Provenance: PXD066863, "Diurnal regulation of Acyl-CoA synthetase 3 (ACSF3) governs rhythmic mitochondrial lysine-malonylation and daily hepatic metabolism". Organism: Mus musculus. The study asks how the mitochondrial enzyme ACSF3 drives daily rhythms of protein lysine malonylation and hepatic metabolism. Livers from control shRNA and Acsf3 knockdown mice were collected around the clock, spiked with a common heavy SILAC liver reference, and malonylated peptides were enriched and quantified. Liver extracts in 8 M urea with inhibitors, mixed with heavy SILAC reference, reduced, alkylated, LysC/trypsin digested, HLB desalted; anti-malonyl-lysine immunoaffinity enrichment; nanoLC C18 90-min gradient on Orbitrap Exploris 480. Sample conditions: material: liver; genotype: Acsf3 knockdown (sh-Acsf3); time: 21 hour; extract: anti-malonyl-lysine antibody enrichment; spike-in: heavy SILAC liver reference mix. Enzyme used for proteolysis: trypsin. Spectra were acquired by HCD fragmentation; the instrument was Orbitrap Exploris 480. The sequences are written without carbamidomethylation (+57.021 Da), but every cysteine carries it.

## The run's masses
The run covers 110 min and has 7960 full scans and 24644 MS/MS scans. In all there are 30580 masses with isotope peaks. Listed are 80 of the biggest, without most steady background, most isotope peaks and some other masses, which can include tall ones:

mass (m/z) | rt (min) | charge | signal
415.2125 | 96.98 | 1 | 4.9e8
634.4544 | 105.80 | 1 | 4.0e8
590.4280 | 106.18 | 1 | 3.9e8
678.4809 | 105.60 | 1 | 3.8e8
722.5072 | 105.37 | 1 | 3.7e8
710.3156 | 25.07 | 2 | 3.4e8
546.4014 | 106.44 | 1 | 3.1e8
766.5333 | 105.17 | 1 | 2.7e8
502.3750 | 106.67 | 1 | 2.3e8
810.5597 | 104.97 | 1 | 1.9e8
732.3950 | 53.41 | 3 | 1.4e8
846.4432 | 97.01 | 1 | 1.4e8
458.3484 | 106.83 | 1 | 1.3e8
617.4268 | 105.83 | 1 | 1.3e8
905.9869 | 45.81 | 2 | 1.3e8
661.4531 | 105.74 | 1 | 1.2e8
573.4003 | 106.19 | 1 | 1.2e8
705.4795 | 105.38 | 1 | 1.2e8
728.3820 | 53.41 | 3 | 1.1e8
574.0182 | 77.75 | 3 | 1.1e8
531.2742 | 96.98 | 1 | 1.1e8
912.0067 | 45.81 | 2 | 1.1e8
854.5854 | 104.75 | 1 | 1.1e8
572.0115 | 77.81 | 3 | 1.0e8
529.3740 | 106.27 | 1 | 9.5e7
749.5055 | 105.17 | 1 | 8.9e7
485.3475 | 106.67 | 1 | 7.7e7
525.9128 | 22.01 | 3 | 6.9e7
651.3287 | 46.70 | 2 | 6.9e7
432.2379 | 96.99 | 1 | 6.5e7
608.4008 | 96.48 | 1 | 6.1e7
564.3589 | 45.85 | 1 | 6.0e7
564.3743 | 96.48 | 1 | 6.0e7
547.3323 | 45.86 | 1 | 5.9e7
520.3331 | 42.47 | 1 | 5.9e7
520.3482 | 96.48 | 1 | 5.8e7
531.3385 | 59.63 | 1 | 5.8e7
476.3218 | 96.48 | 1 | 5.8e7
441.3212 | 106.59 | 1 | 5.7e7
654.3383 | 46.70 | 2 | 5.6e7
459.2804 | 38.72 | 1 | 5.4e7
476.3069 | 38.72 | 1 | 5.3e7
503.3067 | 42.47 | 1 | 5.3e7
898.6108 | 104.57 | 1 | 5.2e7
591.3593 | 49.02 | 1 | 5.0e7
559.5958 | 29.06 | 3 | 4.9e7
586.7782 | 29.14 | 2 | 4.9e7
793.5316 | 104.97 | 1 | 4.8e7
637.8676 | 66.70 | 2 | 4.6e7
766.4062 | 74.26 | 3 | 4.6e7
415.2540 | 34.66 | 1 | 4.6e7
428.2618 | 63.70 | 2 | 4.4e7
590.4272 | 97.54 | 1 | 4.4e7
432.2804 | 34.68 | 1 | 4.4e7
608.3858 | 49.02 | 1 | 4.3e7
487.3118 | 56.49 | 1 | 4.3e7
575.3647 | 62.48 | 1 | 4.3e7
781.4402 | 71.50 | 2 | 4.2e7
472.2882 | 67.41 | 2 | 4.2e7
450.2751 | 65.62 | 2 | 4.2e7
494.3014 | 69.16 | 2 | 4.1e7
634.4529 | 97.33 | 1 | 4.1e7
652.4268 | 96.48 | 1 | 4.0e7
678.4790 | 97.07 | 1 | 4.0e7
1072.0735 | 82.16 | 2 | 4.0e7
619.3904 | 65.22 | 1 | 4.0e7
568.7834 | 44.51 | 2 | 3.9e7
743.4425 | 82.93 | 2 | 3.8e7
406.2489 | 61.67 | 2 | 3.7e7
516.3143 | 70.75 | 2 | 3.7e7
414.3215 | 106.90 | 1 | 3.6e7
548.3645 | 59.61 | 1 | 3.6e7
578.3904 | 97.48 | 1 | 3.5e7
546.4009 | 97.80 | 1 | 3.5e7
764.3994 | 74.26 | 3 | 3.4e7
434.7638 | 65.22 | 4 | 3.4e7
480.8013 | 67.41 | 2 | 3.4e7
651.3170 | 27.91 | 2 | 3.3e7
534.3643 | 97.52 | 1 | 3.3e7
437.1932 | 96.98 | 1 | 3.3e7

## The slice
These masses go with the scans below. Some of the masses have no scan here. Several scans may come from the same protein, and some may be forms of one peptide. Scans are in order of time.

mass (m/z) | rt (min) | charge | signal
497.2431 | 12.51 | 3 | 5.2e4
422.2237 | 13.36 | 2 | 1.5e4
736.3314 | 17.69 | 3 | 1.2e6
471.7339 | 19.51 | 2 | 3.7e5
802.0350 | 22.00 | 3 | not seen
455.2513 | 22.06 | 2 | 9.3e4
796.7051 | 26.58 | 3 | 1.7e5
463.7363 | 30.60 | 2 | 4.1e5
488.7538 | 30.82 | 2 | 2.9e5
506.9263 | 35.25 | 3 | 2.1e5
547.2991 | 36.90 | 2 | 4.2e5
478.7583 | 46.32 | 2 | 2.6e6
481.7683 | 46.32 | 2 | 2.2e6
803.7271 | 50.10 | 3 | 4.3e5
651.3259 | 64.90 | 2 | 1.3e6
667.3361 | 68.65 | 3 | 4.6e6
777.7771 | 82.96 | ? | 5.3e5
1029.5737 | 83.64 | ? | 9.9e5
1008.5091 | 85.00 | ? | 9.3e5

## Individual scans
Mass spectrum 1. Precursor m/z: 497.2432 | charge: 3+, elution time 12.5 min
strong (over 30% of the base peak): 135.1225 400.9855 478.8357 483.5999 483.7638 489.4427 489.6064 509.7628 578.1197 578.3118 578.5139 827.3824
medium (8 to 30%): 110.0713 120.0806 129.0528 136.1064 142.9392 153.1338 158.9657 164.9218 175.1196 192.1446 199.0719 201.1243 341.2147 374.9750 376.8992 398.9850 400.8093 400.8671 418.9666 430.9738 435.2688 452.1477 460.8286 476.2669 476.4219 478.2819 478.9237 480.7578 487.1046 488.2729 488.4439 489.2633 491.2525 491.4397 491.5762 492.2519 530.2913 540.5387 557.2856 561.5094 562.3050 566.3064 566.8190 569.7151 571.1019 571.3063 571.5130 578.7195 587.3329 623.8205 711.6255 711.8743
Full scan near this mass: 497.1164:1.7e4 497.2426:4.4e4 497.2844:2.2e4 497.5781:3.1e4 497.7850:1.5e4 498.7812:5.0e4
Fragment assignments:
ion	m/z
y1 +K[+6.0201]	153.1338
y3 +ST	341.2147
y8	827.3824
y10++ +GK[+6.0201]	509.7628
y11++ +L	566.3064
y12++ +D	623.8205
y1-H2O	135.1225
y1-NH3	136.1064
prec-NH3+++	491.5762
Proposed peptide: QDDLGK[+6.0201]GGNEESTK[+6.0201]
Conf.: leaning
From: Superoxide dismutase [Cu-Zn] (Sod1, P08228), if the peptide is right

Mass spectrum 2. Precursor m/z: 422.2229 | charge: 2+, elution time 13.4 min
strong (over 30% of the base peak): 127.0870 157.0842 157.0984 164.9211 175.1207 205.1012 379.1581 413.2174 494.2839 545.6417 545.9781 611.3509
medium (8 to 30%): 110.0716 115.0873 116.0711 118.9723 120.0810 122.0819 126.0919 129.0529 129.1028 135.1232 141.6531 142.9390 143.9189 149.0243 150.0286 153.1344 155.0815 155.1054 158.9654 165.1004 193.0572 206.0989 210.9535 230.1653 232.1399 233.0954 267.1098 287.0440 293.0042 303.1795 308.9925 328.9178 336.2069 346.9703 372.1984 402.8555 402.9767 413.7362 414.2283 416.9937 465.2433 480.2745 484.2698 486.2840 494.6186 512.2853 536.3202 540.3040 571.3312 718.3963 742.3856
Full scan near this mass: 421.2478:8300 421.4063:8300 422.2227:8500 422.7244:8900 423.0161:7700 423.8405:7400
Fragment assignments:
ion	m/z
y3 +HEK	413.2174
y4 +V	512.2853
y5 +V	611.3509
y6 +M	742.3856
b2 +TM	233.0954
y1-H2O	129.1028
a2	205.1012
immonium H	110.0716
Proposed peptide: TMVVHEK
Conf.: fairly confident
From: Superoxide dismutase [Cu-Zn] (Sod1, P08228)

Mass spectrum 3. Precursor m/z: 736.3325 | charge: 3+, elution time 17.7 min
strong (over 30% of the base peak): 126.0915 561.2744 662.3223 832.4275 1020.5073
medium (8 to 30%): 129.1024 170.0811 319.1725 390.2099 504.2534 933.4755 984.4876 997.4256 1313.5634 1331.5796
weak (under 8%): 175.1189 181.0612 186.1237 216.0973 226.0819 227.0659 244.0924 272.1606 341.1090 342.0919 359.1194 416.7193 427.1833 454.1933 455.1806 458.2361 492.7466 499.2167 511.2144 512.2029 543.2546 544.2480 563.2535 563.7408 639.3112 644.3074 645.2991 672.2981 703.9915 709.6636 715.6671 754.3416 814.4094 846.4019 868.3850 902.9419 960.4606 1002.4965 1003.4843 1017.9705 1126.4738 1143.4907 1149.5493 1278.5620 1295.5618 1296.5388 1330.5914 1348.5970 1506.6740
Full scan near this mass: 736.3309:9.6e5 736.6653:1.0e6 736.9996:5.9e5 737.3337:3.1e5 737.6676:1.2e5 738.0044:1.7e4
Fragment assignments:
ion	m/z
y1 +R	175.1189
y3 +GS	319.1725
y4 +A	390.2099
y5 +N	504.2534
y6 +G	561.2744
y7 +T	662.3223
b2 +QD	244.0924
b3 +D	359.1194
b11	1143.4907
b13 +ST	1331.5796
y6-NH3	544.2480
y7-H2O	644.3074
y7-NH3	645.2991
b2-H2O	226.0819
b2-NH3	227.0659
b3-H2O	341.1090
b3-NH3	342.0919
b4-H2O	454.1933
b4-NH3	455.1806
b5-H2O	511.2144
b5-NH3	512.2029
b6-H2O	639.3112
b8-NH3	754.3416
b10-NH3	997.4256
b10-NH3++	499.2167
b11-NH3	1126.4738
b11-NH3++	563.7408
b13-H2O	1313.5634
a2	216.0973
GK internal	186.1237
Proposed peptide: QDDLGKGGNEESTK[+86.0004]TGNAGSR
Conf.: confident
From: Superoxide dismutase [Cu-Zn] (Sod1, P08228)

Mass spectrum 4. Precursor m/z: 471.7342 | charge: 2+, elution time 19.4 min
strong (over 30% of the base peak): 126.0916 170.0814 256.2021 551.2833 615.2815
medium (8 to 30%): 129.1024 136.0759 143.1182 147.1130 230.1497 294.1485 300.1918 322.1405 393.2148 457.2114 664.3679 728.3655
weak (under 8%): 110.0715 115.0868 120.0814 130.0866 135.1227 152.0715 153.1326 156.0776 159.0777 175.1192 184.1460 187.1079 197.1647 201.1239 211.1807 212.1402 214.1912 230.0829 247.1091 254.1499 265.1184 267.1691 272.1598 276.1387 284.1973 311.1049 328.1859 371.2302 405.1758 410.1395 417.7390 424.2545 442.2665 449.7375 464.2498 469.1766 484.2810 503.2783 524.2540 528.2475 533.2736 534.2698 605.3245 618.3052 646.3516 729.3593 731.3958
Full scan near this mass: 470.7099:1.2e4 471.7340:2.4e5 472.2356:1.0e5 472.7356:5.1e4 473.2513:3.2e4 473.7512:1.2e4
Fragment assignments:
ion	m/z
y1 +K	147.1130
y2 +M[+15.9949]	294.1485
y3 +Y	457.2114
y4 +A	528.2475
y5 +S	615.2815
y6 +I	728.3655
b2 +K[+86.0004]I	328.1859
y1-H2O	129.1024
y1-NH3	130.0866
y2-CH4SO	230.1497
y2-H2O	276.1387
y3-CH4SO	393.2148
y4-CH4SO	464.2498
y5-CH4SO	551.2833
y6-CH4SO	664.3679
a1	187.1079
a2	300.1918
ISA-H2O internal	254.1499
ISA internal	272.1598
SAY internal	322.1405
SAYM[+15.9949] internal	469.1766
immonium Y	136.0759
Proposed peptide: K[+86.0004]ISAYM[+15.9949]K
Conf.: confident
From: Glutathione S-transferase Mu 1 (Gstm1, P10649) (or a close relative)

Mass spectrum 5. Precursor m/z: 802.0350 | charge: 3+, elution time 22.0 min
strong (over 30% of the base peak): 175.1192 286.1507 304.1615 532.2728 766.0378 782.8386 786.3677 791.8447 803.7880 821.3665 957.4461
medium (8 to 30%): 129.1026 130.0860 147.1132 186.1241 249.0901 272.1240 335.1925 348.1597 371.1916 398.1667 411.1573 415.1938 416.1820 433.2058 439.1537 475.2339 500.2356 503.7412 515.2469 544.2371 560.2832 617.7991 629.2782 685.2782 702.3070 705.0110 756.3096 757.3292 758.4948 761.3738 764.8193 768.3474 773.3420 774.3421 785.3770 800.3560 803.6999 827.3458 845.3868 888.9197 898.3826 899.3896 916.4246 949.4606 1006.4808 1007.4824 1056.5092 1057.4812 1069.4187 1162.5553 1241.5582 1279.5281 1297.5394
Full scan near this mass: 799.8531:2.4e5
Fragment assignments:
ion	m/z
y1 +K	147.1132
y3 +ST	335.1925
y8	821.3665
y9 +K	949.4606
y9++	475.2339
y10 +G	1006.4808
y10++	503.7412
y11++ +L	560.2832
y12++ +D	617.7991
b2 +TM[+15.9949]	249.0901
b3 +V	348.1597
y1-H2O	129.1026
y1-NH3	130.0860
y10 iso1	1007.4824
Proposed peptide: TM[+15.9949]VVHEK[+86.0004]QDDLGKGGNEESTK
Conf.: fairly confident
From: Superoxide dismutase [Cu-Zn] (Sod1, P08228)

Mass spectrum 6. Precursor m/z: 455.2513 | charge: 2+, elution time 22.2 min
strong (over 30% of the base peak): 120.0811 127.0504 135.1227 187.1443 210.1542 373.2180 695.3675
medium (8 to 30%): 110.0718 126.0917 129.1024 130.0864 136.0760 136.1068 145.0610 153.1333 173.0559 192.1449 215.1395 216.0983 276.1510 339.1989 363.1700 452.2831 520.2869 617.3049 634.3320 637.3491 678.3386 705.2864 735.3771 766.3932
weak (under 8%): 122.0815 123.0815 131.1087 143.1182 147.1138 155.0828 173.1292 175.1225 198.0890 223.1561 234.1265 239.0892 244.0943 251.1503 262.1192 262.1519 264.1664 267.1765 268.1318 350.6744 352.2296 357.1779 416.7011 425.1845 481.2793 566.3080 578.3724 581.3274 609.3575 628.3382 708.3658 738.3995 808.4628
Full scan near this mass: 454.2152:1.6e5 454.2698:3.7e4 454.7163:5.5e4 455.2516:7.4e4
Fragment assignments:
ion	m/z
y1 +K[+6.0201]	153.1333
y3 +GE	339.1989
y4 +L	452.2831
y5 +E	581.3274
y6 +N	695.3675
y7 +I	808.4628
b2 +TI	215.1395
b6	628.3382
y1-H2O	135.1227
y1-NH3	136.1068
y2-H2O	264.1664
y6-NH3	678.3386
a2	187.1443
INE internal	357.1779
Proposed peptide: TINELGEK[+6.0201]
Conf.: confident
From: Dihydrolipoyllysine-residue succinyltransferase component of 2-oxoglutarate dehydrogenase complex, mitochondrial (Dlst, Q9D2G2)

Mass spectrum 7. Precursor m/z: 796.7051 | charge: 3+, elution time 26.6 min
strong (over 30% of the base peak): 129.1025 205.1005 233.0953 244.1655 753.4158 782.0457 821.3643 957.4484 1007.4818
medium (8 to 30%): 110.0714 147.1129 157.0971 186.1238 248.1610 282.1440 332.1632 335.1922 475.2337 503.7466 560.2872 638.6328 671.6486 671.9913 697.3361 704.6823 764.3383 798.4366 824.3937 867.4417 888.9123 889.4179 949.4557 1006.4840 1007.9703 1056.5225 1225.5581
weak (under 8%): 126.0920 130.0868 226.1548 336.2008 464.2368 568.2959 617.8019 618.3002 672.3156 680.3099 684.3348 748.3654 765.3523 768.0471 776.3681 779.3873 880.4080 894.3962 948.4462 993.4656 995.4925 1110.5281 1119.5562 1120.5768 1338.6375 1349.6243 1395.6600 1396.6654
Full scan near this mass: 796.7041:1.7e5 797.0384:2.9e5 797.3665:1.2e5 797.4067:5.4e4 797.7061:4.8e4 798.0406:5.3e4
Compared with scan 5, this peptide measures about 15.99 Da lighter. The peaks in common include scan 5's y3, y8, y9, y9++, y10, y10++, y11++ and y12++. Moved by the same mass: that scan's b2 to 233.0953, b3 to 332.1632.
Fragment assignments:
ion	m/z
y1 +K	147.1129
y2 +T	248.1610
y3 +S	335.1922
y4 +E	464.2368
y7 +GNE	764.3383
y8 +G	821.3643
y9 +K	949.4557
y9++	475.2337
y10 +G	1006.4840
y10++	503.7466
y11 +L	1119.5562
y11++	560.2872
y12++ +D	617.8019
y13 +D	1349.6243
b2 +TM	233.0953
b3 +V	332.1632
b5 +VH	568.2959
b6 +E	697.3361
y1-H2O	129.1025
y1-NH3	130.0868
b7-NH3	894.3962
b16-H2O++	889.4179
a2	205.1005
VVH internal	336.2008
immonium H	110.0714
y12++ iso1	618.3002
Proposed peptide: TMVVHEK[+86.0004]QDDLGKGGNEESTK
Conf.: confident
From: Superoxide dismutase [Cu-Zn] (Sod1, P08228)

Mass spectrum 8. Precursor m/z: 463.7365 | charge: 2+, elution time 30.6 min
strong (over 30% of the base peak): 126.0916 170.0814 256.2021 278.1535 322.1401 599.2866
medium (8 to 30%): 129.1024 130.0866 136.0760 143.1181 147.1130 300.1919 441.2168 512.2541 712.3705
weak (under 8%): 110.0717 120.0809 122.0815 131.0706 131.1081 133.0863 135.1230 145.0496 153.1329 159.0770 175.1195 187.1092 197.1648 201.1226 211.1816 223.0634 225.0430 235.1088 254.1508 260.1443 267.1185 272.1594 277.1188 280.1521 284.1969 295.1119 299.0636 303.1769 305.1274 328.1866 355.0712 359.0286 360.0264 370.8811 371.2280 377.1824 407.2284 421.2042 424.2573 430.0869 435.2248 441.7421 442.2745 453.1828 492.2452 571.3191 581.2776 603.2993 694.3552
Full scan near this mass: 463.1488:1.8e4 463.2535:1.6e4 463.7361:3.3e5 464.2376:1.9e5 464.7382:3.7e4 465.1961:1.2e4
Compared with scan 4, this peptide measures about 16.00 Da lighter. Recurring here: that scan's b2 and y1. Shifted by that mass: scan 4's y2 to 278.1535, y3 to 441.2168, y4 to 512.2541, y5 to 599.2866, y6 to 712.3705.
Fragment assignments:
ion	m/z
y1 +K	147.1130
y2 +M	278.1535
y3 +Y	441.2168
y4 +A	512.2541
y5 +S	599.2866
y6 +I	712.3705
b2 +K[+86.0004]I	328.1866
y1-H2O	129.1024
y1-NH3	130.0866
y2-H2O	260.1443
y5-H2O	581.2776
y6-H2O	694.3552
a1	187.1092
a2	300.1919
ISA-H2O internal	254.1508
ISA internal	272.1594
SAY internal	322.1401
ISAY internal	435.2248
SAYM internal	453.1828
immonium Y	136.0760
Proposed peptide: K[+86.0004]ISAYMK
Conf.: confident
From: Glutathione S-transferase Mu 1 (Gstm1, P10649) (or a close relative)

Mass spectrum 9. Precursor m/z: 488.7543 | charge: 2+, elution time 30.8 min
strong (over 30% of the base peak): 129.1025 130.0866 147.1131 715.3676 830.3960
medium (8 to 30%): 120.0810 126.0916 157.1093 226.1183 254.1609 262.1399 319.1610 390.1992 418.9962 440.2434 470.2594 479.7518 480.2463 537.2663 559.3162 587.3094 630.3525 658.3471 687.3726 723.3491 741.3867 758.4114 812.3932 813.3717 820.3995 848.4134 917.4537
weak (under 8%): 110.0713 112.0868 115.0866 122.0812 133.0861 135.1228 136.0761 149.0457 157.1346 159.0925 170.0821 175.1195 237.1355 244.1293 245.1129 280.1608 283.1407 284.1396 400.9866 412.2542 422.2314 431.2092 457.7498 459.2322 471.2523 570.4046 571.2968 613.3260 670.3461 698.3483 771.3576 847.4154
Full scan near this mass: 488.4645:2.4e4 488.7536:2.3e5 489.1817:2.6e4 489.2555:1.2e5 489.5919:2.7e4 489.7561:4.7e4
Fragment assignments:
ion	m/z
y1 +K	147.1131
y2 +D	262.1399
y3 +G	319.1610
y4 +A	390.1992
y5 +F	537.2663
y6 +W	723.3491
y7 +P	820.3995
b2 +RP	254.1609
b3 +W	440.2434
b4 +F	587.3094
b5 +A	658.3471
b6 +G	715.3676
b7 +D	830.3960
y1-H2O	129.1025
y1-NH3	130.0866
y2-H2O	244.1293
y2-NH3	245.1129
b2-NH3	237.1355
b3-H2O	422.2314
b6-NH3	698.3483
b7-NH3	813.3717
a4	559.3162
a5	630.3525
a6	687.3726
prec-H2O++	479.7518
PW internal	284.1396
PWF internal	431.2092
immonium R-NH3	112.0868
immonium F	120.0810
immonium W	159.0925
Proposed peptide: RPWFAGDK
Conf.: confident
From: Glutathione S-transferase Mu 1 (Gstm1, P10649) (or a close relative)

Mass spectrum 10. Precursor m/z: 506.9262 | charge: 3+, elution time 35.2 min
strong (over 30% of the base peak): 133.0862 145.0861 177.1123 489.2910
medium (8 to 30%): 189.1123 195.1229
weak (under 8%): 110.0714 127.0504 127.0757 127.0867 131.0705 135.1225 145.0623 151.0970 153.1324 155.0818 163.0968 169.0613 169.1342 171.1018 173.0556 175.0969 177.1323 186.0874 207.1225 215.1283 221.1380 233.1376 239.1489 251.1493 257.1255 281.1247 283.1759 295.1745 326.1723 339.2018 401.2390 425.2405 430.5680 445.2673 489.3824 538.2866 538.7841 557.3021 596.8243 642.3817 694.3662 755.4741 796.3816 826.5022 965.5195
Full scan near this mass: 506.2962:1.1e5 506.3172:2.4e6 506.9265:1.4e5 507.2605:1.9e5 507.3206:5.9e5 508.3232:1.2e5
Fragment assignments:
ion	m/z
y1 +K[+6.0201]	153.1324
y4 +FEQ	557.3021
y5 +H	694.3662
y8 +GTI	965.5195
y10++ +VQ	596.8243
y11+++ +P	430.5680
b2 +GD	173.0556
y1-H2O	135.1225
y9-H2O++	538.2866
a2	145.0623
immonium H	110.0714
Proposed peptide: GDGPVQGTIHFEQK[+6.0201]
Conf.: leaning
From: Superoxide dismutase [Cu-Zn] (Sod1, P08228), if the peptide is right

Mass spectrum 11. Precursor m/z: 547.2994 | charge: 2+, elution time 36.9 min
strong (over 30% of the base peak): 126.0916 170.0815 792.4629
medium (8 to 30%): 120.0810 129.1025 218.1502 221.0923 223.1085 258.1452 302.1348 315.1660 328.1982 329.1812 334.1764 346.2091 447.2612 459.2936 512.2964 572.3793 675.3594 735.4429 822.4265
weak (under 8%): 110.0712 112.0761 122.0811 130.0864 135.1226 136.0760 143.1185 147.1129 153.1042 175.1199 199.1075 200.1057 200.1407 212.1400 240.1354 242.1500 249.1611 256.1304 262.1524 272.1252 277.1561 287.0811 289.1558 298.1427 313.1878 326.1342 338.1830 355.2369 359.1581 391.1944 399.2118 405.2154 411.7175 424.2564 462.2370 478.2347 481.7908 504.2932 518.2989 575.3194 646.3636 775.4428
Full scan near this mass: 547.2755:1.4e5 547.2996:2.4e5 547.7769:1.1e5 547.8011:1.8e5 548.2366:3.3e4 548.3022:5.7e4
Fragment assignments:
ion	m/z
y1 +K	147.1129
y2 +A	218.1502
y3 +Q	346.2091
y4 +L	459.2936
y5 +I	572.3793
y6 +Y	735.4429
y7 +G	792.4629
b2 +SK[+86.0004]	302.1348
b3 +G	359.1581
y1-H2O	129.1025
y1-NH3	130.0864
y2-H2O	200.1407
y3-H2O	328.1982
y3-NH3	329.1812
y7-NH3	775.4428
LQA internal	313.1878
GYI internal	334.1764
ILQ internal	355.2369
GYIL internal	447.2612
YILQ internal	518.2989
immonium Y	136.0760
Proposed peptide: SK[+86.0004]GYILQAK
Conf.: confident
From: Glutamate--cysteine ligase regulatory subunit (Gclm, O09172)

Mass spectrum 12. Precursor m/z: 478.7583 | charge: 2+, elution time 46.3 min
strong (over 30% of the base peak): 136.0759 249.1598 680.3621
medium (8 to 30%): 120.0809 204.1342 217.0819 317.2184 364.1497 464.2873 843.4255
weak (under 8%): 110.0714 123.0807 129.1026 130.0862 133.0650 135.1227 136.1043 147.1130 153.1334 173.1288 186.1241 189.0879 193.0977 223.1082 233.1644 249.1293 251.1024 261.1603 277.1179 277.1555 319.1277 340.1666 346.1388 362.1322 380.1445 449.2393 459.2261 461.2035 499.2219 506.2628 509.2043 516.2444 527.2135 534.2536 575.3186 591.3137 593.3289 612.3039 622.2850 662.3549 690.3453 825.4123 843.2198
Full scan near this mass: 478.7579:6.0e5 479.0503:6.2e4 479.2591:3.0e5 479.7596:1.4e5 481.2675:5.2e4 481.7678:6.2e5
Fragment assignments:
ion	m/z
y1 +K	147.1130
y2 +G	204.1342
y3 +L	317.2184
y4 +F	464.2873
y5 +E	593.3289
y6 +S	680.3621
y7 +Y	843.4255
b2 +LY	277.1555
y1-H2O	129.1026
y1-NH3	130.0862
y2-H2O	186.1241
y5-H2O	575.3186
y6-H2O	662.3549
y7-H2O	825.4123
b5-H2O	622.2850
a2	249.1598
SE-CO internal	189.0879
SE internal	217.0819
YS-CO internal	223.1082
FL-CO internal	233.1644
YS internal	251.1024
FL internal	261.1603
EF internal	277.1179
SEF-H2O internal	346.1388
YSE-H2O internal	362.1322
SEF internal	364.1497
YSE internal	380.1445
YSEF internal	527.2135
immonium F	120.0809
immonium Y	136.0759
Proposed peptide: LYSEFLGK
Conf.: confident
From: Glutathione S-transferase Mu 1 (Gstm1, P10649) (or a close relative)

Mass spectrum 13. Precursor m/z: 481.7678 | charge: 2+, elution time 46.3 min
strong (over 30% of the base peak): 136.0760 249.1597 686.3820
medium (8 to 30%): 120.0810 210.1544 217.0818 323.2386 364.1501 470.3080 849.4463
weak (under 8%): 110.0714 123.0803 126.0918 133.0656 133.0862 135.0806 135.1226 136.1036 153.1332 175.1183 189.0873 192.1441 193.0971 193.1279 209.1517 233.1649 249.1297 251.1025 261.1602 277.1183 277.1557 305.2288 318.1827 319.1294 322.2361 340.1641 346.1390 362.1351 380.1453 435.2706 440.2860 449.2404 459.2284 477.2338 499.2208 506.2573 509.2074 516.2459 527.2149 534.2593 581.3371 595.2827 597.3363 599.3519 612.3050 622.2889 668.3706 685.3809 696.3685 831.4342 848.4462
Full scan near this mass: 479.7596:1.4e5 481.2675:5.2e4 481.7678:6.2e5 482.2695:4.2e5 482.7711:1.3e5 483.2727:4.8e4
Against scan 12, the neutral mass is about 6.02 Da heavier. The peaks in common include that scan's b2. Moved by the same mass: that scan's y1 to 153.1332, y2 to 210.1544, y3 to 323.2386, y4 to 470.3080, y5 to 599.3519.
Fragment assignments:
ion	m/z
y1 +K[+6.0201]	153.1332
y2 +G	210.1544
y3 +L	323.2386
y4 +F	470.3080
y5 +E	599.3519
y6 +S	686.3820
y7 +Y	849.4463
b2 +LY	277.1557
y1-H2O	135.1226
y2-H2O	192.1441
y2-NH3	193.1279
y3-H2O	305.2288
y5-H2O	581.3371
y6-H2O	668.3706
y7-H2O	831.4342
b5-H2O	622.2889
a2	249.1597
SE-CO internal	189.0873
SE internal	217.0818
FL-CO internal	233.1649
YS internal	251.1025
FL internal	261.1602
EF internal	277.1183
FLG internal	318.1827
SEF-H2O internal	346.1390
YSE-H2O internal	362.1351
SEF internal	364.1501
YSE internal	380.1453
SEFL internal	477.2338
YSEF internal	527.2149
immonium F	120.0810
immonium Y	136.0760
Proposed peptide: LYSEFLGK[+6.0201]
Conf.: confident
From: Glutathione S-transferase Mu 1 (Gstm1, P10649) (or a close relative)

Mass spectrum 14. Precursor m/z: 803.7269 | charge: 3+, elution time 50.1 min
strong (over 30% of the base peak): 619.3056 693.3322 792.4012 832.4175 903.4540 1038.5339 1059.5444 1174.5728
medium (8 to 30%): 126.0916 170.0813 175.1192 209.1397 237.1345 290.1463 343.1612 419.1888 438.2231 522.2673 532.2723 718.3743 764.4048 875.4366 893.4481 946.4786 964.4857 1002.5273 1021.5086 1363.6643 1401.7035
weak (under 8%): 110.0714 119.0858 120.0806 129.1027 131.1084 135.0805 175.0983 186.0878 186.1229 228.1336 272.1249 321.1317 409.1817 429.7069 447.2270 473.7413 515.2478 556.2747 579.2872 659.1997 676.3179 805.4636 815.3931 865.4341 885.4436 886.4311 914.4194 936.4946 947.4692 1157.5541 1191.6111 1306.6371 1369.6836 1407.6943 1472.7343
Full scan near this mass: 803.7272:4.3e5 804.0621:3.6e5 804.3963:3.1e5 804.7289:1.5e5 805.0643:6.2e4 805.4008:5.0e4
Fragment assignments:
ion	m/z
y1 +R	175.1192
y2 +D	290.1463
y3 +E	419.1888
y4 +I	532.2723
y5 +S	619.3056
y6 +V	718.3743
y7 +N	832.4175
y8 +A	903.4540
y9 +V	1002.5273
y10 +G	1059.5444
y11 +D	1174.5728
b2 +HV	237.1345
b4 +GD	409.1817
b5 +L	522.2673
b6 +G	579.2872
b7 +N	693.3322
b8 +V	792.4012
b9 +T	893.4481
b9++	447.2270
b10 +A	964.4857
b11 +G	1021.5086
y4-NH3	515.2478
y7-NH3	815.3931
y8-H2O	885.4436
y8-NH3	886.4311
y11-NH3	1157.5541
b9-H2O	875.4366
b9-H2O++	438.2231
b10-H2O	946.4786
b10-H2O++	473.7413
a2	209.1397
a8	764.4048
a10	936.4946
AN internal	186.0878
GVA internal	228.1336
GK[+86.0004] internal	272.1249
AGK[+86.0004] internal	343.1612
immonium H	110.0714
Proposed peptide: HVGDLGNVTAGK[+86.0004]DGVANVSIEDR
Conf.: confident
From: Superoxide dismutase [Cu-Zn] (Sod1, P08228)

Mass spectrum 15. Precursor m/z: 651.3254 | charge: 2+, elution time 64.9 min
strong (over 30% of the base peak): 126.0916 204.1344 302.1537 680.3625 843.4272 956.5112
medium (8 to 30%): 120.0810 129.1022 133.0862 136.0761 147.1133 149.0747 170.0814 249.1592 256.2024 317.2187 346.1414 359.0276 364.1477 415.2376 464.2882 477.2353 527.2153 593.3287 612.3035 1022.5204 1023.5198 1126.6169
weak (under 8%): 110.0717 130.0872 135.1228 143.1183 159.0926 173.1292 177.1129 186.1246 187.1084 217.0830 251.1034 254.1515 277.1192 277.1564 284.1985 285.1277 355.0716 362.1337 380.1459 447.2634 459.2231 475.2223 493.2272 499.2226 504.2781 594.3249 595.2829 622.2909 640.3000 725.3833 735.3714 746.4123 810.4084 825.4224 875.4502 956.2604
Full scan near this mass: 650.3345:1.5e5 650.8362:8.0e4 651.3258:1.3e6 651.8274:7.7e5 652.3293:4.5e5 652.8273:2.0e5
Relative to scan 12, the neutral mass is about 345.13 Da heavier. The peaks in common include that scan's y1, y2, y3, y4, y5, y6 and y7. Moved by the same mass: that scan's b2 to 622.2909 (b4 here).
Fragment assignments:
ion	m/z
y1 +K	147.1133
y2 +G	204.1344
y3 +L	317.2187
y4 +F	464.2882
y5 +E	593.3287
y6 +S	680.3625
y7 +Y	843.4272
y8 +L	956.5112
b2 +MK[+86.0004]	346.1414
b3 +L	459.2231
b4 +Y	622.2909
b7++ +SEF	493.2272
y1-H2O	129.1022
y1-NH3	130.0872
y2-H2O	186.1246
y2-NH3	187.1084
y4-NH3	447.2634
y7-H2O	825.4224
SE internal	217.0830
LY-CO internal	249.1592
YS internal	251.1034
EF internal	277.1192
LY internal	277.1564
YSE-H2O internal	362.1337
SEF internal	364.1477
YSE internal	380.1459
SEFL internal	477.2353
YSEF internal	527.2153
immonium F	120.0810
immonium Y	136.0761
Proposed peptide: MK[+86.0004]LYSEFLGK
Conf.: confident
From: Glutathione S-transferase Mu 1 (Gstm1, P10649) (or a close relative)

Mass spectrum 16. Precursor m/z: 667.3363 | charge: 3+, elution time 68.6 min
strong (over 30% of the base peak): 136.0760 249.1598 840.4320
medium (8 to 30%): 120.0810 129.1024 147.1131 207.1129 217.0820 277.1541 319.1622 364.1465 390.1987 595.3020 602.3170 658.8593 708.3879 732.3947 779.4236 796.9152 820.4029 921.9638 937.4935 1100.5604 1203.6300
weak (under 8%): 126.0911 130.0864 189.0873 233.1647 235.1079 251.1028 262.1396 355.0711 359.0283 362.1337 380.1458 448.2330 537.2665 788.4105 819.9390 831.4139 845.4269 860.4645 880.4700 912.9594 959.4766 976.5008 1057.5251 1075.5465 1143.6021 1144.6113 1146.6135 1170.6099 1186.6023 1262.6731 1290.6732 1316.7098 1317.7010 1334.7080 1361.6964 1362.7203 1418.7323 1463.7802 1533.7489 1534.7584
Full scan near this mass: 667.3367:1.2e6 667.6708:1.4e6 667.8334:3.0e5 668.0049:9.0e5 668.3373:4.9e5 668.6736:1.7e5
Compared with scan 9, this peptide measures about 1023.49 Da heavier. The peaks in common include scan 9's y1, y2, y3, y4, y5 and y7.
Fragment assignments:
ion	m/z
y1 +K	147.1131
y2 +D	262.1396
y3 +G	319.1622
y4 +A	390.1987
y5 +F	537.2665
y7 +PW	820.4029
y8 +R	976.5008
b2 +LY	277.1541
y1-H2O	129.1024
y1-NH3	130.0864
y8-NH3	959.4766
a2	249.1598
SE-CO internal	189.0873
SE internal	217.0820
YS internal	251.1028
YSE-H2O internal	362.1337
YSE internal	380.1458
immonium F	120.0810
immonium Y	136.0760
Proposed peptide: LYSEFLGK[+86.0004]RPWFAGDK
Conf.: confident
From: Glutathione S-transferase Mu 1 (Gstm1, P10649) (or a close relative)
Another precursor seems to contribute: SFYGTALFLCR [z=2] - b2 235.1079, y3 448.2330, y4 595.3020, y5 708.3879, y6 779.4236, y7 880.4700, y8 937.4935, y9 1100.5604

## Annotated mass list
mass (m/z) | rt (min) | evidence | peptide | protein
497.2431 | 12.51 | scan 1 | QDDLGK[+6.0201]GGNEESTK[+6.0201] (uncertain) | Sod1, if the peptide is right
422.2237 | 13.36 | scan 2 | TMVVHEK | Sod1
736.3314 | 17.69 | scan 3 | QDDLGKGGNEESTK[+86.0004]TGNAGSR | Sod1
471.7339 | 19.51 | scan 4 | K[+86.0004]ISAYM[+15.9949]K | Gstm1 (or a close relative)
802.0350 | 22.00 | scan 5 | TM[+15.9949]VVHEK[+86.0004]QDDLGKGGNEESTK | Sod1
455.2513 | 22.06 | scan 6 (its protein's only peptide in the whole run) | TINELGEK[+6.0201] | Dlst (rests on one peptide)
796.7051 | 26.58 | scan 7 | TMVVHEK[+86.0004]QDDLGKGGNEESTK | Sod1
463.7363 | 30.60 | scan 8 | K[+86.0004]ISAYMK | Gstm1 (or a close relative)
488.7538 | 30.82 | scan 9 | RPWFAGDK | Gstm1 (or a close relative)
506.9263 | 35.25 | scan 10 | GDGPVQGTIHFEQK[+6.0201] (uncertain) | Sod1, if the peptide is right
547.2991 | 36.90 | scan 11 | SK[+86.0004]GYILQAK | Gclm
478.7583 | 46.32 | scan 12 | LYSEFLGK | Gstm1 (or a close relative)
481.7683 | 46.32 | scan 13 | LYSEFLGK[+6.0201] | Gstm1 (or a close relative)
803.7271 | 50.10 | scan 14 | HVGDLGNVTAGK[+86.0004]DGVANVSIEDR | Sod1
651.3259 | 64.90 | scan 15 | MK[+86.0004]LYSEFLGK | Gstm1 (or a close relative)
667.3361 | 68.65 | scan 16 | LYSEFLGK[+86.0004]RPWFAGDK | Gstm1 (or a close relative)
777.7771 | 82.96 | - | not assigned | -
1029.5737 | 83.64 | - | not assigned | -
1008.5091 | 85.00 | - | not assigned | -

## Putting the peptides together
- Scans 2, 3, 5, 7 and 14: 4 peptides of Superoxide dismutase [Cu-Zn] (Sod1, P08228). These scans cover residues 81-103 and 117-144 of its 154 residues. Scans 1 and 10 may belong here too.
- Scans 4, 8, 9, 12, 13, 15 and 16: 5 peptides of Glutathione S-transferase Mu 1 (Gstm1, P10649). These scans cover residues 135-152 and 193-199 of its 218 residues. Each could also come from a close relative.